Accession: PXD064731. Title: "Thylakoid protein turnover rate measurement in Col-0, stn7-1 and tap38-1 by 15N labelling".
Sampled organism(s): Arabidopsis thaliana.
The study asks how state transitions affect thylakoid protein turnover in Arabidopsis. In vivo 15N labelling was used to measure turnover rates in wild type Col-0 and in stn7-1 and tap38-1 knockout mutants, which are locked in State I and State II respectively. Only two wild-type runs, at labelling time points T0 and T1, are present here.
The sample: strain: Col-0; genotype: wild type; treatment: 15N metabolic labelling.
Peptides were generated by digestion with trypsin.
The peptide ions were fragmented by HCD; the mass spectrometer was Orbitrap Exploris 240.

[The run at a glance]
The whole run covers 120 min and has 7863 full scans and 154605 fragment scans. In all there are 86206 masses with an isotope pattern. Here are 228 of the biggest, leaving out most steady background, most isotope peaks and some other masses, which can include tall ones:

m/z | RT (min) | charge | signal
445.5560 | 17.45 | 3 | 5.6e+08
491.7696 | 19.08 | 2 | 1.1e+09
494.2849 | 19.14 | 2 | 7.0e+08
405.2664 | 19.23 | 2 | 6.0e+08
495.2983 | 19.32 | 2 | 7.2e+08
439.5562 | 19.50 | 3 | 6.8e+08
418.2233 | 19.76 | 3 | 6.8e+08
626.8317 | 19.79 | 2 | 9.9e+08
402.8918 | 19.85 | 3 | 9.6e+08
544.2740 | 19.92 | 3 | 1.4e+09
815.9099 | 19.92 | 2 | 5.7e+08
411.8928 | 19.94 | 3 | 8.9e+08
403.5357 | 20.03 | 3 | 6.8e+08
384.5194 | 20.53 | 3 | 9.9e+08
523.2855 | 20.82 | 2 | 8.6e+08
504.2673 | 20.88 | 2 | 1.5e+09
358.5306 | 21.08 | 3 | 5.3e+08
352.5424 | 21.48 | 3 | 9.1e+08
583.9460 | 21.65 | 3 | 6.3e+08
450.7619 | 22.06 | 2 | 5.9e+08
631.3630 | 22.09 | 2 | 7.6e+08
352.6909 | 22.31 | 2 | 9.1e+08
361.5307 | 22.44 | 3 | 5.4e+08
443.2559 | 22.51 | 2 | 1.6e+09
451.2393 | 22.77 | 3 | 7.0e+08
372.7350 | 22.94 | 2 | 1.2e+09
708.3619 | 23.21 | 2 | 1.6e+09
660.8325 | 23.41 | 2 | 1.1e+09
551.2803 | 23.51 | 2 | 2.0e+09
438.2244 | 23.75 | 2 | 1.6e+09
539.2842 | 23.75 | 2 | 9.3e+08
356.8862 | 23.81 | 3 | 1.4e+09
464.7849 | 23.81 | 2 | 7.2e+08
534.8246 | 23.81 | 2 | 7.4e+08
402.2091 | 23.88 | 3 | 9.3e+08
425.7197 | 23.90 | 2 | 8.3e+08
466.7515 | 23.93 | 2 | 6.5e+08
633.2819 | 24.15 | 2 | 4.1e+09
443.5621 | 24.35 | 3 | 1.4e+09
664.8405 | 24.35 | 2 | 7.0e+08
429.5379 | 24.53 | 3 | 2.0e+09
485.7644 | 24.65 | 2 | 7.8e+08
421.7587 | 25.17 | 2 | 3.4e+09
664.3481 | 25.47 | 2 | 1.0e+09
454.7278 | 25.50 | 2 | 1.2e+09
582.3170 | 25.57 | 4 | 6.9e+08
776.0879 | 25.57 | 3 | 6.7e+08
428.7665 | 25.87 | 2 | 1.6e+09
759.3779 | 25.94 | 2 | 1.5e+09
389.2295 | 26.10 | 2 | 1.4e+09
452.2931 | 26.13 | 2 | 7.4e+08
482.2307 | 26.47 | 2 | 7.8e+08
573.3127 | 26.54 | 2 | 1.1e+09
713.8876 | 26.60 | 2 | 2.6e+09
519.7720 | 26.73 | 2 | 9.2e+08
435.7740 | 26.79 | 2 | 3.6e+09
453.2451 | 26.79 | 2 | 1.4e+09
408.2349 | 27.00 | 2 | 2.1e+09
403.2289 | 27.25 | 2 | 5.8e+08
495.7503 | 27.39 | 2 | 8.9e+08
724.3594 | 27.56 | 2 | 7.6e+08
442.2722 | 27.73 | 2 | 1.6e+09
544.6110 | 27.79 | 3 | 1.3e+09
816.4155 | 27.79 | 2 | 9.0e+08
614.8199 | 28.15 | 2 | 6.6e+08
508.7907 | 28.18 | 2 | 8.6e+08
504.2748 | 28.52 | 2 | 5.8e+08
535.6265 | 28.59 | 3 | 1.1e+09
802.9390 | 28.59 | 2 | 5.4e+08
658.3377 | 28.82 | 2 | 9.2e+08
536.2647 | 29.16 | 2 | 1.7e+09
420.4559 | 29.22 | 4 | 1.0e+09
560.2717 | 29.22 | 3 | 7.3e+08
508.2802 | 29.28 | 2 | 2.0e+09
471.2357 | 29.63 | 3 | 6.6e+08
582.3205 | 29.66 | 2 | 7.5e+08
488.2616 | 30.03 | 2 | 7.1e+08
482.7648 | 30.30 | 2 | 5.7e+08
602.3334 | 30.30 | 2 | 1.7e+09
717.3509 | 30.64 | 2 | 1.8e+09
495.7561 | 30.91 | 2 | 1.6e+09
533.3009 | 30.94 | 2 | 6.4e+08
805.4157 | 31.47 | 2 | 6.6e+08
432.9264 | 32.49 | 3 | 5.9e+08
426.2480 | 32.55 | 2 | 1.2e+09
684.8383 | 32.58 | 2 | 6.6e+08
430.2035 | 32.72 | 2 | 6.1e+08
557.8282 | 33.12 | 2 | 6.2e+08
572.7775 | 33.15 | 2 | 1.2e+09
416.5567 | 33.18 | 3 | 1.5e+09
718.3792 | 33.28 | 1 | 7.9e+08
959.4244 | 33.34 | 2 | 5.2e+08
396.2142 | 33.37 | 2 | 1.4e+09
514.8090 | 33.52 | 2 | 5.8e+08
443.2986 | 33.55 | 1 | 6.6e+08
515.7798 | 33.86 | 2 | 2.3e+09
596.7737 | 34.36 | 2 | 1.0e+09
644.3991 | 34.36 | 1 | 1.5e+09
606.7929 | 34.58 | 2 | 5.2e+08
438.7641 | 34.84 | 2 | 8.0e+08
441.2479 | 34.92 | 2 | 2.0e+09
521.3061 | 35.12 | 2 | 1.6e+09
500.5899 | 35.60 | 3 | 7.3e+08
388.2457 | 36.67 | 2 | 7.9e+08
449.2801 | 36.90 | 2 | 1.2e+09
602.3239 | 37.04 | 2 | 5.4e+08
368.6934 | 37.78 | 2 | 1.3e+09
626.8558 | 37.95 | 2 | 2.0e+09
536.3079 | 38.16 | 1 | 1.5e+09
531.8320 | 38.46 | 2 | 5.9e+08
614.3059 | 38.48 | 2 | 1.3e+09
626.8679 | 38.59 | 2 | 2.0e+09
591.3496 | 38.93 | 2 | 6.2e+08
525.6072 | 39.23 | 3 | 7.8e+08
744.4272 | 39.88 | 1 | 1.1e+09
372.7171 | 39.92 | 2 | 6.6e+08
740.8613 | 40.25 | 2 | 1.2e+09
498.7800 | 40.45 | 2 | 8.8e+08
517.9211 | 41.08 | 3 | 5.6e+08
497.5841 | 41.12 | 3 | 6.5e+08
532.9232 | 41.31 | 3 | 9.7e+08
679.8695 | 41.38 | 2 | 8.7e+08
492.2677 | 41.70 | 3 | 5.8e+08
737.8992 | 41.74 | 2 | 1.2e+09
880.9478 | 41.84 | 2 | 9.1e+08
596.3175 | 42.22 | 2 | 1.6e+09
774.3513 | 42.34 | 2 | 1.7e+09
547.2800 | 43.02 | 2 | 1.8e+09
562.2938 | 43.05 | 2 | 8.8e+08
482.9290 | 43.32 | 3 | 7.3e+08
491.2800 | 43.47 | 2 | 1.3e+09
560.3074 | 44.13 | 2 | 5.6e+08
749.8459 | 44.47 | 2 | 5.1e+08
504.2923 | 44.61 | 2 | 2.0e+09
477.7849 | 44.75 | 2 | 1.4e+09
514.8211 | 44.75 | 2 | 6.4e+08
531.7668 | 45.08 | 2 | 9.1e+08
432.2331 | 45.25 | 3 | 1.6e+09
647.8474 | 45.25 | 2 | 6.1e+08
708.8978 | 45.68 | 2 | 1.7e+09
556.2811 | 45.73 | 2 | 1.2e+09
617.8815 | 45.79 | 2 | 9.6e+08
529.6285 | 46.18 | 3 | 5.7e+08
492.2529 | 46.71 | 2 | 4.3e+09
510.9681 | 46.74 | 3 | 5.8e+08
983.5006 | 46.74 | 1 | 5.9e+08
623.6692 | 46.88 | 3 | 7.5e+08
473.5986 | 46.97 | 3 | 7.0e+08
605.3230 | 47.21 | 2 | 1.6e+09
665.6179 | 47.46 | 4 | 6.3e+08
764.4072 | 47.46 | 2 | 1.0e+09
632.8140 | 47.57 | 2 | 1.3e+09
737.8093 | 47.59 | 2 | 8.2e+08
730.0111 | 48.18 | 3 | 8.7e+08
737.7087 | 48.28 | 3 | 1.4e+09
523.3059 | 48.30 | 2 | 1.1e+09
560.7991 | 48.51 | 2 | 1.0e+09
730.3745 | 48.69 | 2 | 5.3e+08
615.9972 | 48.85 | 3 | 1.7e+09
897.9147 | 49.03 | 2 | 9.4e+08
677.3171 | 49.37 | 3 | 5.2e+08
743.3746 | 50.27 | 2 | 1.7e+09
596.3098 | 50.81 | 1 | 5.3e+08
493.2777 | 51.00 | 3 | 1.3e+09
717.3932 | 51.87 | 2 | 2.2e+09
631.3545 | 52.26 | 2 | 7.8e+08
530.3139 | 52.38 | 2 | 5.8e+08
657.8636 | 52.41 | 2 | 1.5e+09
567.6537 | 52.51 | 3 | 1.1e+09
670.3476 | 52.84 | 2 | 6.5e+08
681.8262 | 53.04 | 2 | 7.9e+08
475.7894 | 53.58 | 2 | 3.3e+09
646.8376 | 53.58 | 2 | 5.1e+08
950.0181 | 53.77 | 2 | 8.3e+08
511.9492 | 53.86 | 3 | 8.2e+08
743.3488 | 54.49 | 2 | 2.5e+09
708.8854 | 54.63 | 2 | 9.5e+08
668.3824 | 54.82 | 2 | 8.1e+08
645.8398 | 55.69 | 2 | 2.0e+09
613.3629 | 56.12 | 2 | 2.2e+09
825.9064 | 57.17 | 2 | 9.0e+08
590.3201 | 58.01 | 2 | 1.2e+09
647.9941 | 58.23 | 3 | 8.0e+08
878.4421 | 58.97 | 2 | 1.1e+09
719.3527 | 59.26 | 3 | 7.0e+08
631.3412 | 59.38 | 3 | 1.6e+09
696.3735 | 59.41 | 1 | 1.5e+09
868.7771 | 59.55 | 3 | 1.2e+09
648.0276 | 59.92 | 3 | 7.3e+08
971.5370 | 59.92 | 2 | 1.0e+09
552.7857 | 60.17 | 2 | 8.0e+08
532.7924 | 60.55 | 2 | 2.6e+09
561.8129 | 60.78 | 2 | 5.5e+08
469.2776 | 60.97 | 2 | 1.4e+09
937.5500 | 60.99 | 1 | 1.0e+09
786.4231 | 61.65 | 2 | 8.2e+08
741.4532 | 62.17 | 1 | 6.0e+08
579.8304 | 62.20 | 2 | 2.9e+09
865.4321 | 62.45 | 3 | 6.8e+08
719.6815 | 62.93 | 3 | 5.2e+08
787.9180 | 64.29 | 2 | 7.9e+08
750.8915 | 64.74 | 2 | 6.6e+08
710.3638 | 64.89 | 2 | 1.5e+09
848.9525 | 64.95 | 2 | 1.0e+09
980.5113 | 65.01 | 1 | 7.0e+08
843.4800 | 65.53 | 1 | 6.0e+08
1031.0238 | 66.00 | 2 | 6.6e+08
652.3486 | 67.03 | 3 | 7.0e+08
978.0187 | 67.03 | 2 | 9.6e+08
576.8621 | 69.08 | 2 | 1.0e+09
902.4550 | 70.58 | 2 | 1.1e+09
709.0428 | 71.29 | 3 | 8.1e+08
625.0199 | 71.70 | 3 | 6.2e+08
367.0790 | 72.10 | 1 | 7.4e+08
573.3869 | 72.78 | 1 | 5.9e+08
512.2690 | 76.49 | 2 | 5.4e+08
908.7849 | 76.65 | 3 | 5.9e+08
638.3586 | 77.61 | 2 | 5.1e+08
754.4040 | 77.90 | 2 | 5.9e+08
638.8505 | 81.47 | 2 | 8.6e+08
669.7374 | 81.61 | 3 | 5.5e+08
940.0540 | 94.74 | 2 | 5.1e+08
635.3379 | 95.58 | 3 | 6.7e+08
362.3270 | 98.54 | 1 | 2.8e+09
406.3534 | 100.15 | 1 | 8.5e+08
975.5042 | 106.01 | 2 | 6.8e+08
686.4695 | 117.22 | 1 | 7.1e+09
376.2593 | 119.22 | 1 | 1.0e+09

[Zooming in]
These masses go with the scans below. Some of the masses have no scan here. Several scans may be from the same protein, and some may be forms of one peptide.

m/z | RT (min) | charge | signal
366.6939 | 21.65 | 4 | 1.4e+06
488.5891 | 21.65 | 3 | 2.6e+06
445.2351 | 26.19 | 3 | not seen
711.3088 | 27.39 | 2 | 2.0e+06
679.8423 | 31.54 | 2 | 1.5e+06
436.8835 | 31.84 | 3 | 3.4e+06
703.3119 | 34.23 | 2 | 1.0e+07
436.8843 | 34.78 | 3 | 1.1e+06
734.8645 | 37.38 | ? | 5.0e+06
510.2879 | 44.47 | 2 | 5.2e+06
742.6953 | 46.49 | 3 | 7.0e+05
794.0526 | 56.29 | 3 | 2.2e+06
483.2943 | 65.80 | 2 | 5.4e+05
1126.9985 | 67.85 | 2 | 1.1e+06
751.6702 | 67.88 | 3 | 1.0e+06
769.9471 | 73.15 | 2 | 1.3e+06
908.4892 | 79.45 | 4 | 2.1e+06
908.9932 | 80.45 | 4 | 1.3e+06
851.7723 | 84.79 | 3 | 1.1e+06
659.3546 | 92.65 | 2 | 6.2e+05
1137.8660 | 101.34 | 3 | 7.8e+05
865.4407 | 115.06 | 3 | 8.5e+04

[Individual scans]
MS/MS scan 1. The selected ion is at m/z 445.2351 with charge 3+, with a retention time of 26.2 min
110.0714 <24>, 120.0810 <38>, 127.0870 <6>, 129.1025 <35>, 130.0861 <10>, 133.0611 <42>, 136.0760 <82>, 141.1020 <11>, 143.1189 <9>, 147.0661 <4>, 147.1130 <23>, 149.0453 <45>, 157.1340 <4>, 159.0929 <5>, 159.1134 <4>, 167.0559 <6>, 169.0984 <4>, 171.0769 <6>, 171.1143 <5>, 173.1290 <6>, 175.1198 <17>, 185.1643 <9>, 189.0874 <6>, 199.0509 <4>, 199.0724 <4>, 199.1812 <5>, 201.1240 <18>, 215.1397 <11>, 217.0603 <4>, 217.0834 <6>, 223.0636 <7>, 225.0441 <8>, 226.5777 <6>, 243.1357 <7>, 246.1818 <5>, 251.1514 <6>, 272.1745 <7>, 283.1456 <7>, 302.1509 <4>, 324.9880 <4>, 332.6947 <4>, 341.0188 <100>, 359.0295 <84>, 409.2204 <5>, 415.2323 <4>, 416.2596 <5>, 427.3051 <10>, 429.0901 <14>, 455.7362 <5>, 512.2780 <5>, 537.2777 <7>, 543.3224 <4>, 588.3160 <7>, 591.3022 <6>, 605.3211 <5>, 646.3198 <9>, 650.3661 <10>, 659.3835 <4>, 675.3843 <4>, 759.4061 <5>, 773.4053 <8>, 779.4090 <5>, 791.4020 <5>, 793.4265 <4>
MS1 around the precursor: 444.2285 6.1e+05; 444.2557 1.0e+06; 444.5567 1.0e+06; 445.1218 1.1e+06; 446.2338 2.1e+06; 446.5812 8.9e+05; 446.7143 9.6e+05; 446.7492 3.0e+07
Peak labels: 175.1198: y1 +R, 409.2204: y3 +SF, 773.4053: y6 +NHL, 455.7362: y7++ +H, 512.2780: y8++ +I, 283.1456: a2, 110.0714: imm(H), 120.0810: imm(F), 136.0760: imm(Y)
Match: YFIHNHLSFR
Match confidence: 0.70

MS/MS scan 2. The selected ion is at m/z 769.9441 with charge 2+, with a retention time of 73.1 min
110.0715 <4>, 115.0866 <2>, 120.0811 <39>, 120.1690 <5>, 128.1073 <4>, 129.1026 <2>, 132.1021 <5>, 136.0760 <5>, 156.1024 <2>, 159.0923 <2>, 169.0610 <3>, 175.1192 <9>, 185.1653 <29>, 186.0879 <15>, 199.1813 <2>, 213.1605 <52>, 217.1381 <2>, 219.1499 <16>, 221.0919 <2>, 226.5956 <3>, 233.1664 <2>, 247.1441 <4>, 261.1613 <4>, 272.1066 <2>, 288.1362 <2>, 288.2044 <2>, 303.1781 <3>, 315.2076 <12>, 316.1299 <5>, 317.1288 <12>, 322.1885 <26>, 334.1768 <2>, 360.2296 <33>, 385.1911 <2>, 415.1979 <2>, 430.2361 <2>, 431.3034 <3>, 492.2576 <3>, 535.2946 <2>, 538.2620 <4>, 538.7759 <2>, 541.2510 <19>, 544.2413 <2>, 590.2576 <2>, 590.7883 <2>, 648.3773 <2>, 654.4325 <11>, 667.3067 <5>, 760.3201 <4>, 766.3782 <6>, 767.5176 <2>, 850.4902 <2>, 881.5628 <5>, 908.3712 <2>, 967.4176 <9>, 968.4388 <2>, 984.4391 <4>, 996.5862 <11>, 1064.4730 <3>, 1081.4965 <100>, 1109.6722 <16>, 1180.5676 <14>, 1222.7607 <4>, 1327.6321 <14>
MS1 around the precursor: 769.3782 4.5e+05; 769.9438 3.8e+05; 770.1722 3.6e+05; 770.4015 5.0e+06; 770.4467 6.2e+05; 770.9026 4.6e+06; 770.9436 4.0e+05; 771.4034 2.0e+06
Peak labels: 175.1192: y1 +R, 288.2044: y2 +L, 654.4325: y6, 767.5176: y7 +L, 881.5628: y8 +N, 996.5862: y9 +D, 1109.6722: y10 +L, 1222.7607: y11 +I, 186.0879: b2 +AN, 317.1288: b3 +M, 169.0610: b2-NH3
Match: ANMILDNLPVAVLR
Match confidence: 0.99

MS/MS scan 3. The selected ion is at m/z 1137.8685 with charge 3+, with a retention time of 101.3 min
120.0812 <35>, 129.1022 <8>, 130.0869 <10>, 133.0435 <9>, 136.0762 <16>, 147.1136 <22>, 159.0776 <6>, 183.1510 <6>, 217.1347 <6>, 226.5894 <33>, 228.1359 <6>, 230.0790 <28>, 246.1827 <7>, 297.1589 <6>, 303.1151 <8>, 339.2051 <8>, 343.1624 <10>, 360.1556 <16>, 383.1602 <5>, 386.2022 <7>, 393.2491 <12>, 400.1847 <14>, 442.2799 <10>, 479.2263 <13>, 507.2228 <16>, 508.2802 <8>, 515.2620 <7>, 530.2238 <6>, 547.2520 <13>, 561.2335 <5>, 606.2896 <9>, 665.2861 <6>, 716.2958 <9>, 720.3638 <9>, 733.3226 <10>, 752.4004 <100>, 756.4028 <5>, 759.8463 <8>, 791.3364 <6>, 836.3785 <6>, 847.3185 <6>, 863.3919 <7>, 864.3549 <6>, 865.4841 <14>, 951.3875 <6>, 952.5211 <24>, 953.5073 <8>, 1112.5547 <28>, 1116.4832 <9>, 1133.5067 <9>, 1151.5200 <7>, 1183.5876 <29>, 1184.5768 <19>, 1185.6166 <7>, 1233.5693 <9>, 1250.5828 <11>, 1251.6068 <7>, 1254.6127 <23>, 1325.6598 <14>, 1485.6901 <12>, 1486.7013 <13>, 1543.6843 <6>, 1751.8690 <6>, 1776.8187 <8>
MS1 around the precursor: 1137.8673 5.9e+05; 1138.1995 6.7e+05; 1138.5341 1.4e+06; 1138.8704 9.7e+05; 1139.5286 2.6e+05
Peak labels: 147.1136: y1 +K, 246.1827: y2 +V, 393.2491: y3 +F, 508.2802: y4 +D, 752.4004: y6 +PF, 865.4841: y7 +L, 952.5211: y8 +S, 1112.5547: y9 +C(+57.02), 1183.5876: y10 +A, 1254.6127: y11 +A, 1325.6598: y12 +A, 1485.6901: y13 +C(+57.02), 1776.8187: y16 +SGF, 230.0790: b2 +DN, 343.1624: b3 +L, 400.1847: b4 +G, 547.2520: b5 +F, 733.3226: b7 +GE, 864.3549: b8 +M, 951.3875: b9 +S, 1151.5200: b11 +TV, 1250.5828: b12 +V, 129.1022: y1-H2O, 130.0869: y1-NH3, 836.3785: y15-H2O++, 383.1602: b4-NH3, 530.2238: b5-NH3, 716.2958: b7-NH3, 1133.5067: b11-H2O, 1233.5693: b12-NH3, 159.0776: internal AS, 228.1359: internal NL, 303.1151: internal C(+57.02)AA, 360.1556: internal PFD, 507.2228: internal PFDF, 120.0812: imm(F), 133.0435: imm(C(cam)), 1486.7013: y13 isotope
Match: DNLGFGEMSTVVGASAVSGFC(+57.02)AAAC(+57.02)SLPFDFVK
Match confidence: 0.99

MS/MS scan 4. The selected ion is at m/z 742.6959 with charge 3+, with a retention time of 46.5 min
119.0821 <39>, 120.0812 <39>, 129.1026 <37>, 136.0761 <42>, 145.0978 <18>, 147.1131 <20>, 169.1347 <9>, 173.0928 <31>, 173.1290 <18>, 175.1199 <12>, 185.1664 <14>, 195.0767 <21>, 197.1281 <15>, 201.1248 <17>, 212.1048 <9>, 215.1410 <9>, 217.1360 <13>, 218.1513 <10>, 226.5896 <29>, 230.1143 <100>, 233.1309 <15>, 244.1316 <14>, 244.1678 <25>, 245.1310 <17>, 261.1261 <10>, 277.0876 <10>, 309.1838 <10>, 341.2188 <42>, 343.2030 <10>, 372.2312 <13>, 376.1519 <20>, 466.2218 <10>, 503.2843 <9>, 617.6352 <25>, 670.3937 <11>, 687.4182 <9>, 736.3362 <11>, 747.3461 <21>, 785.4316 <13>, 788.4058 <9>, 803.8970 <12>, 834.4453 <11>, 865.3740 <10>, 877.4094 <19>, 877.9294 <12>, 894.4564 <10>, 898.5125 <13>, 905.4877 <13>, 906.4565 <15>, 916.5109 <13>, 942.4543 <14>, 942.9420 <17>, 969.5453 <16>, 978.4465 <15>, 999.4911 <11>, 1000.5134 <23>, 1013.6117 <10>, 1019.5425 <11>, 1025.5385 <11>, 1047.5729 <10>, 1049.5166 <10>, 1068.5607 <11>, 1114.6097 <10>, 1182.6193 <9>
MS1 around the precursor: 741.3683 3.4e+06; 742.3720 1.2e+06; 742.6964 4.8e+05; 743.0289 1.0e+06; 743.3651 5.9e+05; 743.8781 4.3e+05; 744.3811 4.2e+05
Peak labels: 147.1131: y1 +K, 244.1678: y2 +P, 341.2188: y3 +P, 906.4565: y7, 1019.5425: y8 +L, 1182.6193: y9 +Y, 942.4543: y14++, 230.1143: b2 +TQ, 343.2030: b3 +L, 129.1026: y1-H2O, 212.1048: b2-H2O, 376.1519: internal PYD, 136.0761: imm(Y)
Match: TQLPYDYYYLNYC(+57.02)KPPK
Match confidence: 0.99

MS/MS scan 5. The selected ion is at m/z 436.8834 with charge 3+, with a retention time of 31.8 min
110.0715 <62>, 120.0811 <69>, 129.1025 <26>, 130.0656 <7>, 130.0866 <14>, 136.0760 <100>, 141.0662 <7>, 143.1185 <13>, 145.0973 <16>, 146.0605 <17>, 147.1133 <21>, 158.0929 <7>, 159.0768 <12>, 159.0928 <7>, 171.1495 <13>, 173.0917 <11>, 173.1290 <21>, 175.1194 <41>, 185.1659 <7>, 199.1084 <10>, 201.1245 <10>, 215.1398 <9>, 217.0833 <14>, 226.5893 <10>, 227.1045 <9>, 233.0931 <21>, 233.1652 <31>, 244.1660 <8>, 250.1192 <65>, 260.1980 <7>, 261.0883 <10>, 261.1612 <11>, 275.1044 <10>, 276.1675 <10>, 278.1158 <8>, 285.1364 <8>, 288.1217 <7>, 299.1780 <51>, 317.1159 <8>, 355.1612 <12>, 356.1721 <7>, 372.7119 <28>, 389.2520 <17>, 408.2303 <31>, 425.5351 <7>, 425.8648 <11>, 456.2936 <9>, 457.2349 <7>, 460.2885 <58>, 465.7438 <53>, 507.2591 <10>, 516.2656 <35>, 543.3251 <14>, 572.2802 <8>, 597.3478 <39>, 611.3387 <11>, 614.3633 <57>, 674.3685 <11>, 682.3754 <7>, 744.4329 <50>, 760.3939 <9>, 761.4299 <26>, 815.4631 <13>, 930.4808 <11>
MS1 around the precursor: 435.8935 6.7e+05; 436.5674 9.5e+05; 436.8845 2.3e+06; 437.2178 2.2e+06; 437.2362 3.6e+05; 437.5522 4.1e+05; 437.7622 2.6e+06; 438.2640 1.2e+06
Peak labels: 175.1194: y1 +R, 276.1675: y2 +T, 389.2520: y3 +L, 460.2885: y4 +A, 597.3478: y5 +H, 299.1780: y5++, 372.7119: y6++ +F, 408.2303: y7++ +A, 930.4808: y8 +N(+0.98), 465.7438: y8++, 516.2656: y9++ +T, 278.1158: b2 +NY, 158.0929: y1-NH3, 457.2349: y8-NH3++, 507.2591: y9-H2O++, 261.0883: b2-NH3, 250.1192: a2, 215.1398: internal LT, 217.0833: internal TN(+0.98), 285.1364: internal FH, 288.1217: internal TN(+0.98)A, 356.1721: internal AFH, 110.0715: imm(H), 120.0811: imm(F), 136.0760: imm(Y)
Match: NYTN(+0.98)AFHALTR
Match confidence: 0.99

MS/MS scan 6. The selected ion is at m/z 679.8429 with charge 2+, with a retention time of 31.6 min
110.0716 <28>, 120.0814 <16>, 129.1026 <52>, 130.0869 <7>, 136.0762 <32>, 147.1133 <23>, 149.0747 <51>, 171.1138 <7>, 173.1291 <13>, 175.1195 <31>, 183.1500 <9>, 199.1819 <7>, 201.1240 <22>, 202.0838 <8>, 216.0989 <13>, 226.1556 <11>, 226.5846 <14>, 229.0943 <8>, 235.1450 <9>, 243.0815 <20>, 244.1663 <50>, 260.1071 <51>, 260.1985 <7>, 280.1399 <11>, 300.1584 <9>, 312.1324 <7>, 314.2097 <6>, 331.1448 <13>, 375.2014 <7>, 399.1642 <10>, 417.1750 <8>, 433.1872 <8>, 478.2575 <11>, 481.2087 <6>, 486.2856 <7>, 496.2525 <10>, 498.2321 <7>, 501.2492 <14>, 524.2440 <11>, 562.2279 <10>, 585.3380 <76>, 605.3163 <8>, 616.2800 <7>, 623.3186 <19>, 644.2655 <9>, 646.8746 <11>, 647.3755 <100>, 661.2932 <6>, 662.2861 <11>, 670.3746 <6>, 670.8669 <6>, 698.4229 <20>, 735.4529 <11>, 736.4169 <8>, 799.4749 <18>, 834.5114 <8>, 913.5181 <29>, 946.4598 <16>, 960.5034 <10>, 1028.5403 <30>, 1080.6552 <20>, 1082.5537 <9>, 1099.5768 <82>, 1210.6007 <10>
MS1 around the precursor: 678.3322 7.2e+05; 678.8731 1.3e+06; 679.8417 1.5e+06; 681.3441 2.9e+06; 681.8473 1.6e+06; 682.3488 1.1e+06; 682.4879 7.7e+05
Peak labels: 175.1195: y1 +R, 375.2014: y3 +AQ(+0.98), 585.3380: y5 +PL, 698.4229: y6 +L, 799.4749: y7 +T, 913.5181: y8 +N, 1028.5403: y9 +D, 1099.5768: y10 +A, 260.1071: b2 +MQ, 331.1448: b3 +A, 1082.5537: y10-NH3, 1210.6007: y11-NH3, 605.3163: y11-H2O++, 243.0815: b2-NH3
Match: MQADNTLPLAQ(+0.98)R
Match confidence: 0.98

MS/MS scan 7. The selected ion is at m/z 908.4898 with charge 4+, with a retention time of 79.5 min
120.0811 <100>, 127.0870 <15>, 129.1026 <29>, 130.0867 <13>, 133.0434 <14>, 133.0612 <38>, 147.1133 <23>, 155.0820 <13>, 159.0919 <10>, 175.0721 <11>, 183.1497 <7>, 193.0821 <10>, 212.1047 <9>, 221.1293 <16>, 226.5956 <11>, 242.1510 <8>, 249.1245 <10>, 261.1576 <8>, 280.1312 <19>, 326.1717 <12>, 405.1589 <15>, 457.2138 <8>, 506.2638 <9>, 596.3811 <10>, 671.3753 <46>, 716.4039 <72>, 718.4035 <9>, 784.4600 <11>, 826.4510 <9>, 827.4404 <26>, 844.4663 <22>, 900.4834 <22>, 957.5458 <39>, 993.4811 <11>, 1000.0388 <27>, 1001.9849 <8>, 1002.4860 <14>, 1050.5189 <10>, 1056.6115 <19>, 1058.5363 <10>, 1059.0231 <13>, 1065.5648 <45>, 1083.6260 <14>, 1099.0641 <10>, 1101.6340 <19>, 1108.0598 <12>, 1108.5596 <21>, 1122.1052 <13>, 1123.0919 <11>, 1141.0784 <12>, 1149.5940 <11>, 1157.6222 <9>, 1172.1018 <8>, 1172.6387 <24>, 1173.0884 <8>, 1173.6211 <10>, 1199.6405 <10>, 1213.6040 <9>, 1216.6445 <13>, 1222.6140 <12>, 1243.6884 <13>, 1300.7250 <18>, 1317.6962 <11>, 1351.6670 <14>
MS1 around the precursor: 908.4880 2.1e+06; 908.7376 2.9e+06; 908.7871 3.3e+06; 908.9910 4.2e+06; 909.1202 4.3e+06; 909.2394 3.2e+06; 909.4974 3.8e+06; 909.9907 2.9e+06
Peak labels: 147.1133: y1 +K, 506.2638: y4 +DMI, 716.4039: y6 +PI, 844.4663: y7 +Q, 957.5458: y8 +I, 1056.6115: y9 +V, 1216.6445: y10 +C(+57.02), 1317.6962: y11 +T, 596.3811: b6, 1083.6260: b10, 1000.0388: b20++, 1065.5648: b21++ +M, 1122.1052: b22++ +L, 1157.6222: b23++ +A, 129.1026: y1-H2O, 130.0867: y1-NH3, 826.4510: y7-H2O, 827.4404: y7-NH3, 1199.6405: b24-NH3++, 242.1510: internal IQ, 326.1717: internal PID, 457.2138: internal PIDM, 120.0811: imm(F), 133.0434: imm(C(cam)), 159.0919: imm(W)
Match: KAPISVWTTVKPFVN(+0.98)GGASGMLATC(+57.02)VIQPIDMIK
Match confidence: 0.80

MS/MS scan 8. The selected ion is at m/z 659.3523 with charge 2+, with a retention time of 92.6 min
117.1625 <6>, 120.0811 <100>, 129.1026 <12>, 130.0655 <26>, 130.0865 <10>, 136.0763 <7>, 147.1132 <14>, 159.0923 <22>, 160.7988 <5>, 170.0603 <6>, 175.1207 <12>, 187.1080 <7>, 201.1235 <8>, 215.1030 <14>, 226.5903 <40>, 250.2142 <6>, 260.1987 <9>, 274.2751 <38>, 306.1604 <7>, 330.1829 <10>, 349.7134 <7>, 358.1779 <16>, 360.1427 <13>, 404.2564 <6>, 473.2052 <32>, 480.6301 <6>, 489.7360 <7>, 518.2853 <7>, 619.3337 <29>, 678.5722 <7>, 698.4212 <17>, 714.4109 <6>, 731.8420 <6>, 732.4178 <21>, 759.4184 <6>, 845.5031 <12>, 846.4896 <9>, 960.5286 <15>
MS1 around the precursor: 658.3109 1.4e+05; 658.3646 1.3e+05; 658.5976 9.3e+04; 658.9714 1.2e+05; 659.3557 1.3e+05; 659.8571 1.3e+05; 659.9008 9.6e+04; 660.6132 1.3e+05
Peak labels: 147.1132: y1 +K, 260.1987: y2 +L, 518.2853: y4 +EE, 619.3337: y5 +T, 732.4178: y6 +L, 845.5031: y7 +L, 960.5286: y8 +D, 358.1779: b3 +(-17.03)-QFV, 473.2052: b4 +D, 129.1026: y1-H2O, 130.0865: y1-NH3, 714.4109: y6-H2O, 330.1829: a3, 187.1080: internal VD-CO, 215.1030: internal VD, 360.1427: internal TEE, 120.0811: imm(F)
Match: (-17.03)-QFVDLLTEELK
Match confidence: 0.99

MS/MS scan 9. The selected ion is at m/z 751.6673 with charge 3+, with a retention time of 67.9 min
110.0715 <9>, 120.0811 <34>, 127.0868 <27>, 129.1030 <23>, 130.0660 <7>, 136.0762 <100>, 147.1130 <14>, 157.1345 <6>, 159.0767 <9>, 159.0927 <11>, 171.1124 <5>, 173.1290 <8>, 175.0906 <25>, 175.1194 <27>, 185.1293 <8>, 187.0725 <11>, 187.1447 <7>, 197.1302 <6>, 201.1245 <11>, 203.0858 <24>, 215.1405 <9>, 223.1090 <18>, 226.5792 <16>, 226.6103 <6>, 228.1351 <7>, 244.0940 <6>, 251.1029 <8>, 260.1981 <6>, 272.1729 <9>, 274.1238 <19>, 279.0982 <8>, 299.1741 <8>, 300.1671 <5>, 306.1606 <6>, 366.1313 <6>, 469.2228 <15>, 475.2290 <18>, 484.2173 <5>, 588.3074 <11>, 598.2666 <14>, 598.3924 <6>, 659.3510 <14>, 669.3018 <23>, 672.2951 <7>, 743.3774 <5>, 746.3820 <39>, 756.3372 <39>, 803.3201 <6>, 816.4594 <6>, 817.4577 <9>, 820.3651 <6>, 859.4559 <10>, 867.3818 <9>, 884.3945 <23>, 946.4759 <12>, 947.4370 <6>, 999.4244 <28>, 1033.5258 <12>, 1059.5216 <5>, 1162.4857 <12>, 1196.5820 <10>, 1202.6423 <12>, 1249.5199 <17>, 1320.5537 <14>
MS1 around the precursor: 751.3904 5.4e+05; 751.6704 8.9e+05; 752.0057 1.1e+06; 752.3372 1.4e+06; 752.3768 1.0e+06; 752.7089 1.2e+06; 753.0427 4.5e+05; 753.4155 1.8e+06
Peak labels: 175.1194: y1 +R, 306.1606: y2 +M, 469.2228: y3 +Y, 598.2666: y4 +E, 669.3018: y5 +A, 756.3372: y6 +S, 884.3945: y7 +Q, 999.4244: y8 +D, 1162.4857: y9 +Y, 1249.5199: y10 +S, 1320.5537: y11 +A, 203.0858: b2 +AM, 274.1238: b3 +A, 803.3201: b8-NH3, 175.0906: a2, 157.1345: internal AL-CO, 159.0767: internal AS, 185.1293: internal AL, 223.1090: internal SY-CO, 228.1351: internal LN, 244.0940: internal DQ, 251.1029: internal SY, 279.0982: internal YD, 299.1741: internal ALN, 366.1313: internal SYD, 136.0762: imm(Y)
Match: AMALNMGMLASYDQSAEYMR
Match confidence: 0.99

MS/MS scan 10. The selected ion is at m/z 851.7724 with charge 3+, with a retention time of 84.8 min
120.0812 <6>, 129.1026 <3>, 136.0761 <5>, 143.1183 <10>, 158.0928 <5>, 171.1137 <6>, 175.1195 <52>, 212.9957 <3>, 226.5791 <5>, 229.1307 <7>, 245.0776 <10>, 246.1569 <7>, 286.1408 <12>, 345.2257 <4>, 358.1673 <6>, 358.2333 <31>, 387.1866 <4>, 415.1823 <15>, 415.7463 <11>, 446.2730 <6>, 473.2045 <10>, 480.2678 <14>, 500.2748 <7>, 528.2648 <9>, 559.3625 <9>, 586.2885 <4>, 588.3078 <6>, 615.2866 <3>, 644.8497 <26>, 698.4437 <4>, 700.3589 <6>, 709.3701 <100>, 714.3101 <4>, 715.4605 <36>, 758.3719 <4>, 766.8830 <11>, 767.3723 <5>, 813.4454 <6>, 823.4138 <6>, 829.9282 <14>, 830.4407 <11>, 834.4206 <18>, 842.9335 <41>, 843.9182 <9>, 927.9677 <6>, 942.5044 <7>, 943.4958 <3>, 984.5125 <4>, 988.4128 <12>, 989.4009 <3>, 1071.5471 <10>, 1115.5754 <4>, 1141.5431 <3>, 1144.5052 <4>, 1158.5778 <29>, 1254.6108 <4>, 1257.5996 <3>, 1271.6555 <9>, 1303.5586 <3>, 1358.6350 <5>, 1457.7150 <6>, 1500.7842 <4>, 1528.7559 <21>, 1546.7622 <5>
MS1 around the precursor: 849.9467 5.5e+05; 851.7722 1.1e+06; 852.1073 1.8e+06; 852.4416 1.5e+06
Peak labels: 175.1195: y1 +R, 1254.6108: y11, 927.9677: y16++, 984.5125: y17++ +L, 473.2045: b4, 586.2885: b5 +L, 158.0928: y1-NH3, 120.0812: imm(F)
Match: (-17.03)-QFVDLLTEELKLQEAVADEHSR
Match confidence: 0.90

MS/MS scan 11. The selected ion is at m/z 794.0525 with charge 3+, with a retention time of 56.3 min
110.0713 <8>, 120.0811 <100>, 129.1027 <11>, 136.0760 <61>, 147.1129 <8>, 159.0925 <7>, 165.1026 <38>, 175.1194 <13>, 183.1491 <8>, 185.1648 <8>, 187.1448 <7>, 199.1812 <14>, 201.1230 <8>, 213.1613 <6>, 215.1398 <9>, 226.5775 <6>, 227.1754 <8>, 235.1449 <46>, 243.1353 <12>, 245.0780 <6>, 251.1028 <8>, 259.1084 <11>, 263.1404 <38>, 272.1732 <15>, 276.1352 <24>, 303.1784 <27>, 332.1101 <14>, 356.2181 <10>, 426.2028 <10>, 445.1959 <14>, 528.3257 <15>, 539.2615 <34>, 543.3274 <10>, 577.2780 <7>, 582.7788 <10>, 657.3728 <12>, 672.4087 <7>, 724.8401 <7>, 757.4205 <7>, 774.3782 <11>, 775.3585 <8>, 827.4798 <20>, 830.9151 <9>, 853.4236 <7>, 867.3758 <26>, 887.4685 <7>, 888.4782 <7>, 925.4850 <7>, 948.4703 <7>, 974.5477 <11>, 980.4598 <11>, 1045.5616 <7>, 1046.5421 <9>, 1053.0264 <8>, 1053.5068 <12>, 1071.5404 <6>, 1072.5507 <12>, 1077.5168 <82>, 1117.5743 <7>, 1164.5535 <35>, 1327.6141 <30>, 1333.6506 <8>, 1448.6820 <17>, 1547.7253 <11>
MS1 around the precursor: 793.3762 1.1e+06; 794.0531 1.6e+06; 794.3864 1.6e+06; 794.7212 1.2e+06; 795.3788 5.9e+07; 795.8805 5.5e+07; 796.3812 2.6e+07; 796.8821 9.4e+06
Peak labels: 175.1194: y1 +R, 272.1732: y2 +P, 528.3257: y5 +GAK, 657.3728: y6 +E, 827.4798: y8 +GL, 974.5477: y9 +F, 1333.6506: y12 +DDE, 1448.6820: y13 +D, 724.8401: y13++, 1547.7253: y14 +V, 774.3782: y14++, 830.9151: y15++ +L, 887.4685: y16++ +L, 1053.0264: y19++ +SDE, 276.1352: b2 +FQ, 259.1084: b2-NH3, 332.1101: internal SDE, 356.2181: internal ELL, 445.1959: internal SDEL, 120.0811: imm(F)
Match: FQSDELLVDDDEFGLEGAKPR
Match confidence: 0.99

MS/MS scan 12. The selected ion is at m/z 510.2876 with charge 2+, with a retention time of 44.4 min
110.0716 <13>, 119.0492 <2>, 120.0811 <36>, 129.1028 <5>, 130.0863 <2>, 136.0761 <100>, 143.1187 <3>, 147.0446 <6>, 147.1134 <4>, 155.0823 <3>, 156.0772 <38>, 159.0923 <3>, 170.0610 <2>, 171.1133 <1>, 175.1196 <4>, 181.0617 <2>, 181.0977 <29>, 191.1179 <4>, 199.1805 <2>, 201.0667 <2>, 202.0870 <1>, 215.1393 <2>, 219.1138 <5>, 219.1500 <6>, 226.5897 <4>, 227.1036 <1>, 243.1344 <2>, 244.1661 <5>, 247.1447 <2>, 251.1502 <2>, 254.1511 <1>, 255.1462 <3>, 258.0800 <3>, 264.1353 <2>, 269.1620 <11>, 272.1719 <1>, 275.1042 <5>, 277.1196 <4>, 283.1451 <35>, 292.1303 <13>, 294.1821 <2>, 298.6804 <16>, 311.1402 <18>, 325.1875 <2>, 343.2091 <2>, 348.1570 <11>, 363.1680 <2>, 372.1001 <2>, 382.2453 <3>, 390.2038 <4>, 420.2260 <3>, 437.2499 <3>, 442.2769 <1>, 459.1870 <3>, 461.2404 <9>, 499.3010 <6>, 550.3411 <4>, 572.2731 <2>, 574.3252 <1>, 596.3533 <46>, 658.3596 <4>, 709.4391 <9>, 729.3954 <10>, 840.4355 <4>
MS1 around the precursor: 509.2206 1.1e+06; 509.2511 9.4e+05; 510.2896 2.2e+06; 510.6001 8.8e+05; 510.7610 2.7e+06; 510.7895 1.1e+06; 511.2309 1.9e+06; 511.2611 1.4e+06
Peak labels: 175.1196: y1 +R, 272.1719: y2 +P, 343.2091: y3 +A, 442.2769: y4 +V, 499.3010: y5 +G, 596.3533: y6 +P, 298.6804: y6++, 709.4391: y7 +L, 311.1402: b2 +FY, 255.1462: y2-NH3, 283.1451: a2, 143.1187: internal VA-CO, 155.0823: internal PG, 171.1133: internal VA, 254.1511: internal PGV, 325.1875: internal PGVA, 120.0811: imm(F), 136.0761: imm(Y)
Match: FYLPGVAPR
Match confidence: 0.99

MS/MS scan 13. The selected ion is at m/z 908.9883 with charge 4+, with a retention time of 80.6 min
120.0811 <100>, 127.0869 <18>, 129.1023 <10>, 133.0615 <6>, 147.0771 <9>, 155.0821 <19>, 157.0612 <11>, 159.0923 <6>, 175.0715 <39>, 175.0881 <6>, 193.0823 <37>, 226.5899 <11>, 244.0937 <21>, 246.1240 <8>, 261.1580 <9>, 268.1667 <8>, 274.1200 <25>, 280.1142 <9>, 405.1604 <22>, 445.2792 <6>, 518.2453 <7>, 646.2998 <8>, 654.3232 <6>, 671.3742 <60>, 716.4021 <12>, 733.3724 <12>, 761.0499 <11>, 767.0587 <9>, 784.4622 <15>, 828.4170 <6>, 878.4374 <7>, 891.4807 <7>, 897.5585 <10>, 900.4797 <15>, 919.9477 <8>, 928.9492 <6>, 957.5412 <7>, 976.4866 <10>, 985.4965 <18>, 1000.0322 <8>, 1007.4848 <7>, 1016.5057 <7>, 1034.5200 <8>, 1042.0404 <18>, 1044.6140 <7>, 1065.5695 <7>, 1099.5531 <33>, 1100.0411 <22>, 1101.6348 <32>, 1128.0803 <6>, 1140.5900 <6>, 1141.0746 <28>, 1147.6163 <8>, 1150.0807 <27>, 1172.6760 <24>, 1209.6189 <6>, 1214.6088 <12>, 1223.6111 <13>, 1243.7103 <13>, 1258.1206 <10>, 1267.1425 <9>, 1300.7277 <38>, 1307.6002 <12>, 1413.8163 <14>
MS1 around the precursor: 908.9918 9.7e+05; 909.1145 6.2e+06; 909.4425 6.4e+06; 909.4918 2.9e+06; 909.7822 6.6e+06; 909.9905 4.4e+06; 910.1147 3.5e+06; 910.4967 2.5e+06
Peak labels: 716.4021: y6, 957.5412: y8 +IQ, 1000.0322: b20++, 1065.5695: b21++ +M, 129.1023: y1-H2O, 120.0811: imm(F), 159.0923: imm(W)
Match: KAPISVWTTVKPFVN(+0.98)GGASGMLATC(+57.02)VIQPIDMIK with an M+2 precursor
Match confidence: 0.30

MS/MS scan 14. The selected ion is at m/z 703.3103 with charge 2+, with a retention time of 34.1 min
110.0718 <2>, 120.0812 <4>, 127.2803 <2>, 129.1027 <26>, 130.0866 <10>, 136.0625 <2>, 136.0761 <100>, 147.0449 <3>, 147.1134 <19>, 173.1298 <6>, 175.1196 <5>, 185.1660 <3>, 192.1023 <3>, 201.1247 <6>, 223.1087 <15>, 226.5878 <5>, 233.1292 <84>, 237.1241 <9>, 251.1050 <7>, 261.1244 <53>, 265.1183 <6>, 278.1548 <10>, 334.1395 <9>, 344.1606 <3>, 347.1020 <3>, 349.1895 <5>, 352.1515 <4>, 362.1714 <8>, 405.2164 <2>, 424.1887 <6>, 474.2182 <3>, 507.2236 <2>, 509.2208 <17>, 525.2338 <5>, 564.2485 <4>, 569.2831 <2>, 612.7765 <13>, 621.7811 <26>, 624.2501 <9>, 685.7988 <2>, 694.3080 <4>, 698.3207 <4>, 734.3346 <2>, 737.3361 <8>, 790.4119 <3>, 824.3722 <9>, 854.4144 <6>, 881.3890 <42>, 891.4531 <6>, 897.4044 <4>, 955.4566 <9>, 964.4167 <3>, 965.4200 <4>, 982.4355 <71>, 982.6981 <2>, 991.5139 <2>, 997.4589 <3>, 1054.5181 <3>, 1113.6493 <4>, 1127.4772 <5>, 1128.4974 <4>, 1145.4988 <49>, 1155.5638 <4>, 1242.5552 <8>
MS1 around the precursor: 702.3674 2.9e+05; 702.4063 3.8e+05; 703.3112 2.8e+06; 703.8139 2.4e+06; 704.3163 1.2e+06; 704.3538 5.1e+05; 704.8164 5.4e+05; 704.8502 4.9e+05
Peak labels: 147.1134: y1 +K, 278.1548: y2 +M, 349.1895: y3 +A, 509.2208: y4 +C(+57.02), 624.2501: y5 +D, 737.3361: y6 +L, 824.3722: y7 +S, 881.3890: y8 +G, 982.4355: y9 +T, 1145.4988: y10 +Y, 1242.5552: y11 +P, 621.7811: y11++, 261.1244: b2 +YP, 424.1887: b3 +Y, 525.2338: b4 +T, 897.4044: b8, 129.1027: y1-H2O, 130.0866: y1-NH3, 964.4167: y9-H2O, 965.4200: y9-NH3, 612.7765: y11-H2O++, 507.2236: b4-H2O, 564.2485: b5-H2O, 233.1292: a2, 694.3080: precursor-H2O++, 173.1298: internal SL-CO, 201.1247: internal SL, 237.1241: internal YT-CO, 265.1183: internal YT, 344.1606: internal PYT-H2O, 347.1020: internal DC(+57.02)A, 362.1714: internal PYT, 136.0761: imm(Y)
Match: YPYTGSLDC(+57.02)AMK
Match confidence: 0.99

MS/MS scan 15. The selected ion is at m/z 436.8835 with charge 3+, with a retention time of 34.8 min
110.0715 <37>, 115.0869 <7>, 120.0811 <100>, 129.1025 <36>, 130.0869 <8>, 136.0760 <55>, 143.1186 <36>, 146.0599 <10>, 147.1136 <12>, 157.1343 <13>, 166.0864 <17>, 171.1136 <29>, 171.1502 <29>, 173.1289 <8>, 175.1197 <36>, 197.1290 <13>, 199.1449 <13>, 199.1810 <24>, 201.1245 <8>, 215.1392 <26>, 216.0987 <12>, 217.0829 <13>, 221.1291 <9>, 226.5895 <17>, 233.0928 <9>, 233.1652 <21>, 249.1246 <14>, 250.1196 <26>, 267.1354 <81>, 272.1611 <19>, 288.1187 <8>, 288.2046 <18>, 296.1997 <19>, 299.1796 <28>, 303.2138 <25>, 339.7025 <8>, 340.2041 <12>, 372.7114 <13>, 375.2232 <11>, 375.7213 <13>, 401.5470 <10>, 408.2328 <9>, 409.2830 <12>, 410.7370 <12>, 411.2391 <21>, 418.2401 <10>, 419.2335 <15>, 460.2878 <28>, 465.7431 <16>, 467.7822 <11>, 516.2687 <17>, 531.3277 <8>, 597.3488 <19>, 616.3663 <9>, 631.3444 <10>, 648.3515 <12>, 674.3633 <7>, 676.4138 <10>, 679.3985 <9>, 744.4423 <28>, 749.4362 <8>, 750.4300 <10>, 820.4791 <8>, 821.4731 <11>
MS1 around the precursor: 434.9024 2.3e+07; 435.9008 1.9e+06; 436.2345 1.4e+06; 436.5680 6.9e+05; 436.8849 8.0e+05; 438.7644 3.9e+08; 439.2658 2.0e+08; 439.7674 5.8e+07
The same precursor as scan 5, but 3 min later. Recurring here: that scan's y1, y4, y5, y5++, y6++, y7++, y8++ and y9++.
Peak labels: 175.1197: y1 +R, 460.2878: y4 +ALT, 597.3488: y5 +H, 299.1796: y5++, 372.7114: y6++ +F, 408.2328: y7++ +A, 465.7431: y8++ +N(+0.98), 516.2687: y9++ +T, 250.1196: a2, 288.1187: internal TN(+0.98)A, 110.0715: imm(H), 120.0811: imm(F), 136.0760: imm(Y)
Match: NYTN(+0.98)AFHALTR
Match confidence: 0.98

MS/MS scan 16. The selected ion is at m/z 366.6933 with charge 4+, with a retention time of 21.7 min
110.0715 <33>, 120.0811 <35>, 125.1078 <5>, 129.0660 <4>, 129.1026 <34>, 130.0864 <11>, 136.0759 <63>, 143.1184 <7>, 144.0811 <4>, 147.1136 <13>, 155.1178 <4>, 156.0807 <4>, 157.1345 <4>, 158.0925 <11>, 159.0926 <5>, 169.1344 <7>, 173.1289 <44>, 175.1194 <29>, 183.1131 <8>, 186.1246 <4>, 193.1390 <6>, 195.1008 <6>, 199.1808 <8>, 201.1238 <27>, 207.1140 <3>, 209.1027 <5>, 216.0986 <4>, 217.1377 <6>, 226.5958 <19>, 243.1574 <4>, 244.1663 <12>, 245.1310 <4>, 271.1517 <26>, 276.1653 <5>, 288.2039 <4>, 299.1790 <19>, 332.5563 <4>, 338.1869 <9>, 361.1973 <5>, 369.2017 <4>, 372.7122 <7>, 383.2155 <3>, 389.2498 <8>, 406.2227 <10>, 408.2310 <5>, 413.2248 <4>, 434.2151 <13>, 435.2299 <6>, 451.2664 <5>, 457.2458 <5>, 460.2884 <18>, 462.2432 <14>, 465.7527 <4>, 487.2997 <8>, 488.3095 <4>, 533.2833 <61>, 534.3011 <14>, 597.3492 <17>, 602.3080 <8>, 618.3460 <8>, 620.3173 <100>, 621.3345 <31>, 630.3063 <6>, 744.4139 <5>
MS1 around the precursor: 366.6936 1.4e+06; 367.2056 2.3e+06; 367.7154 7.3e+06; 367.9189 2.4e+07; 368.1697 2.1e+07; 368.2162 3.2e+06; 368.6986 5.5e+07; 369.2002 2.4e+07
Compared with scan 15, this peptide measures about 155.12 Da heavier. Recurring here: scan 15's y1, y4, y5, y5++, y6++ and y7++.
Peak labels: 175.1194: y1 +R, 276.1653: y2 +T, 389.2498: y3 +L, 460.2884: y4 +A, 597.3492: y5 +H, 299.1790: y5++, 744.4139: y6 +F, 372.7122: y6++, 408.2310: y7++ +A, 271.1517: b2 +RN, 434.2151: b3 +Y, 158.0925: y1-NH3, 186.1246: y3-H2O++, 243.1574: a2, 406.2227: a3, 110.0715: imm(H), 120.0811: imm(F), 136.0759: imm(Y)
Match: RNYTNAFHALTR
Match confidence: 0.99

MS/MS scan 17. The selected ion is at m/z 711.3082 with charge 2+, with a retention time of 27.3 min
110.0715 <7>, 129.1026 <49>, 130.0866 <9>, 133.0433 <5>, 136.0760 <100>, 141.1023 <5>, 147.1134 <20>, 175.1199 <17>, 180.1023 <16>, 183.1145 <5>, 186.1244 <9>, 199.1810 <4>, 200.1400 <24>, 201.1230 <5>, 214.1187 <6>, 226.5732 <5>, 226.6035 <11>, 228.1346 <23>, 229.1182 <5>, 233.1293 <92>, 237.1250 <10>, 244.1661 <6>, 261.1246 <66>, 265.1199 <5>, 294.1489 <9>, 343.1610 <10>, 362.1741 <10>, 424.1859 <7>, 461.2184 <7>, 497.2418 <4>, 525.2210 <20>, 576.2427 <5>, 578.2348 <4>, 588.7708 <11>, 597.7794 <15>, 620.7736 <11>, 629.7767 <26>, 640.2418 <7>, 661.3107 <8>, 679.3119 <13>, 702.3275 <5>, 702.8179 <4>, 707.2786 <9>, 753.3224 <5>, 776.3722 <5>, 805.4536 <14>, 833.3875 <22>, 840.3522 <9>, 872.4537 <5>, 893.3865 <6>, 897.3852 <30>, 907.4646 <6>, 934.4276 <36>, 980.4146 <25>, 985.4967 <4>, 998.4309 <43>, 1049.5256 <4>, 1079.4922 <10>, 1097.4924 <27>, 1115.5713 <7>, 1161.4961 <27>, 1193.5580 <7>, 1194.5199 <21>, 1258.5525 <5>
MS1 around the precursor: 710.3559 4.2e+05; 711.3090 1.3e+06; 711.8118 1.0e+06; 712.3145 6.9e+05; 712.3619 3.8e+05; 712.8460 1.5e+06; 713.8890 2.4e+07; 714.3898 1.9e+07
Compared with scan 14, the neutral mass is about 16.00 Da heavier. Recurring here: that scan's b2, b3, b8 and y1. Shifted by that mass: scan 14's y2 to 294.1489, y4 to 525.2210, y5 to 640.2418, y6 to 753.3224, y7 to 840.3522.
Peak labels: 147.1134: y1 +K, 294.1489: y2 +M(+15.99), 525.2210: y4 +C(+57.02)A, 640.2418: y5 +D, 753.3224: y6 +L, 840.3522: y7 +S, 998.4309: y9 +TG, 1161.4961: y10 +Y, 1258.5525: y11 +P, 629.7767: y11++, 261.1246: b2 +YP, 424.1859: b3 +Y, 897.3852: b8, 129.1026: y1-H2O, 130.0866: y1-NH3, 461.2184: y4-CH4SO, 576.2427: y5-CH4SO, 833.3875: y8-CH4SO, 934.4276: y9-CH4SO, 980.4146: y9-H2O, 1097.4924: y10-CH4SO, 597.7794: y11-CH4SO++, 620.7736: y11-H2O++, 233.1293: a2, 679.3119: precursor-CH4SO++, 183.1145: internal SL-H2O, 201.1230: internal SL, 229.1182: internal LD, 237.1250: internal YT-CO, 265.1199: internal YT, 362.1741: internal PYT, 133.0433: imm(C(cam)), 136.0760: imm(Y)
Match: YPYTGSLDC(+57.02)AM(+15.99)K
Match confidence: 0.99

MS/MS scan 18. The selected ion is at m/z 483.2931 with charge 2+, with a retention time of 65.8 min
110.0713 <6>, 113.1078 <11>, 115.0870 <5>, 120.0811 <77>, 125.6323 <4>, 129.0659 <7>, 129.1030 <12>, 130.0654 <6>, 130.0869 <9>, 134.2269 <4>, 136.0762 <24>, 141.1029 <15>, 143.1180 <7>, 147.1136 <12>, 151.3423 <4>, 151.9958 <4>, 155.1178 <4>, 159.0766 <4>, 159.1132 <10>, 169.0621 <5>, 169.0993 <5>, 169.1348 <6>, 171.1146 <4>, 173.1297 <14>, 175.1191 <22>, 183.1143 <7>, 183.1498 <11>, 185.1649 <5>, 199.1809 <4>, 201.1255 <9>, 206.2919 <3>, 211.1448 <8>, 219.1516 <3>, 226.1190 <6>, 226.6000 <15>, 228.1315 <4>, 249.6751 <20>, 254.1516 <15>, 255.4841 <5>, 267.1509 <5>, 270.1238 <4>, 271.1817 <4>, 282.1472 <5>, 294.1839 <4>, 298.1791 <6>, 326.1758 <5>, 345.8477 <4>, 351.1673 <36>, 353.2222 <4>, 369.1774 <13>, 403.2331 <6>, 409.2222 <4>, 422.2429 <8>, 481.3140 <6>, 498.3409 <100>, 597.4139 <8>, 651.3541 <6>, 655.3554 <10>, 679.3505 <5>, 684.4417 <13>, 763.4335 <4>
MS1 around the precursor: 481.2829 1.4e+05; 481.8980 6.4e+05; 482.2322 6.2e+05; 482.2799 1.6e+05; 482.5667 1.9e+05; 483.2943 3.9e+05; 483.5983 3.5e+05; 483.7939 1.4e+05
Peak labels: 175.1191: y1 +R, 498.3409: y4 +PIL, 249.6751: y4++, 597.4139: y5 +V, 684.4417: y6 +S, 169.0621: b2 +(-17.03)-QG, 282.1472: b3 +I, 369.1774: b4 +S, 271.1817: y2-NH3, 481.3140: y4-NH3, 351.1673: b4-H2O, 254.1516: a3
Match: (-17.03)-QGISVPILR
Match confidence: 0.98

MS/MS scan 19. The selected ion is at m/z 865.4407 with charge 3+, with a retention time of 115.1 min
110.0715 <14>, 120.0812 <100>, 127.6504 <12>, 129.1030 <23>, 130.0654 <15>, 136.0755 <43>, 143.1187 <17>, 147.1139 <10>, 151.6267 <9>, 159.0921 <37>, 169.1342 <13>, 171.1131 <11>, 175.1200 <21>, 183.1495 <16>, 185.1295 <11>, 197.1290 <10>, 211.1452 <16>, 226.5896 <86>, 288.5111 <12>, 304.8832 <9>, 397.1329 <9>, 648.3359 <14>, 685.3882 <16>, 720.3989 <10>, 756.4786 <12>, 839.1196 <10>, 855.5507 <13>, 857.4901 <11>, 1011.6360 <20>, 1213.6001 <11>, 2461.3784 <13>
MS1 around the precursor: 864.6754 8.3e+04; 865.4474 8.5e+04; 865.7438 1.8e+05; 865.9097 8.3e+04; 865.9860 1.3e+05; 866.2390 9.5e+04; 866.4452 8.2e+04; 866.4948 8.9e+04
Peak labels: no assignments
Match: no reliable match

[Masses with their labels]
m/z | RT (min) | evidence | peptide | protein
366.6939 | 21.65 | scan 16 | RNYTNAFHALTR | DTC
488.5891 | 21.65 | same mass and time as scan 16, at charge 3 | RNYTNAFHALTR | DTC
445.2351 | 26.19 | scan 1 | YFIHNHLSFR (uncertain) | TMN7 (or a close relative), if the peptide is right
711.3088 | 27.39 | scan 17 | YPYTGSLDC(+57.02)AM(+15.99)K | DTC
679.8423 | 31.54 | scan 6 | MQADNTLPLAQ(+0.98)R | DTC
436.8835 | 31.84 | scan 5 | NYTN(+0.98)AFHALTR | DTC
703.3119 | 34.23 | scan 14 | YPYTGSLDC(+57.02)AMK | DTC
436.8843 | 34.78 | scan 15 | NYTN(+0.98)AFHALTR | DTC
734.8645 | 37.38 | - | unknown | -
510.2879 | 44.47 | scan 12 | FYLPGVAPR | TMN7 (or a close relative)
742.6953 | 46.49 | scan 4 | TQLPYDYYYLNYC(+57.02)KPPK | TMN7
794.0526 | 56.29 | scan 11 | FQSDELLVDDDEFGLEGAKPR | ER membrane protein complex subunit 10 (A0A654EWV8)
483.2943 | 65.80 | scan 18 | (-17.03)-QGISVPILR | ABCI10
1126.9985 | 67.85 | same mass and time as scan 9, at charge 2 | AMALNMGMLASYDQSAEYMR | DTC
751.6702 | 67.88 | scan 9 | AMALNMGMLASYDQSAEYMR | DTC
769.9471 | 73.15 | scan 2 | ANMILDNLPVAVLR | TMN7 (or a close relative)
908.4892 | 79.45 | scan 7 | KAPISVWTTVKPFVN(+0.98)GGASGMLATC(+57.02)VIQPIDMIK (uncertain) | DTC, if the peptide is right
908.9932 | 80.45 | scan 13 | KAPISVWTTVKPFVN(+0.98)GGASGMLATC(+57.02)VIQPIDMIK with an M+2 precursor (only a guess) | DTC, if the peptide is right
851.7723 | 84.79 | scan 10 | (-17.03)-QFVDLLTEELKLQEAVADEHSR | F6I18.100
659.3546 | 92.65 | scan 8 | (-17.03)-QFVDLLTEELK | F6I18.100
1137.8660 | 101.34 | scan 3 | DNLGFGEMSTVVGASAVSGFC(+57.02)AAAC(+57.02)SLPFDFVK | DTC
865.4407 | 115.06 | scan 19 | unknown | -

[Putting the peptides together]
- Scans 2, 4 and 12: 3 peptides of Transmembrane 9 superfamily member 7 (TMN7, Q9LIC2). These scans cover residues 28-36, 56-72 and 130-143 of its 641 residues. 2 of the peptides could also come from a close relative. Scan 1 may belong here too.
- Scans 3, 5, 6, 9, 14, 15, 16 and 17: 6 peptides of Mitochondrial dicarboxylate/tricarboxylate transporter DTC (DTC, Q9C5M0). These scans cover residues 133-156, 177-229 and 243-254 of its 298 residues. Scans 7 and 13 may belong here too.
- Scans 8 and 10: 2 peptides of Uncharacterized protein AT4g30990 (F6I18.100, O65551). These scans cover residues 2811-2832 of its 2895 residues.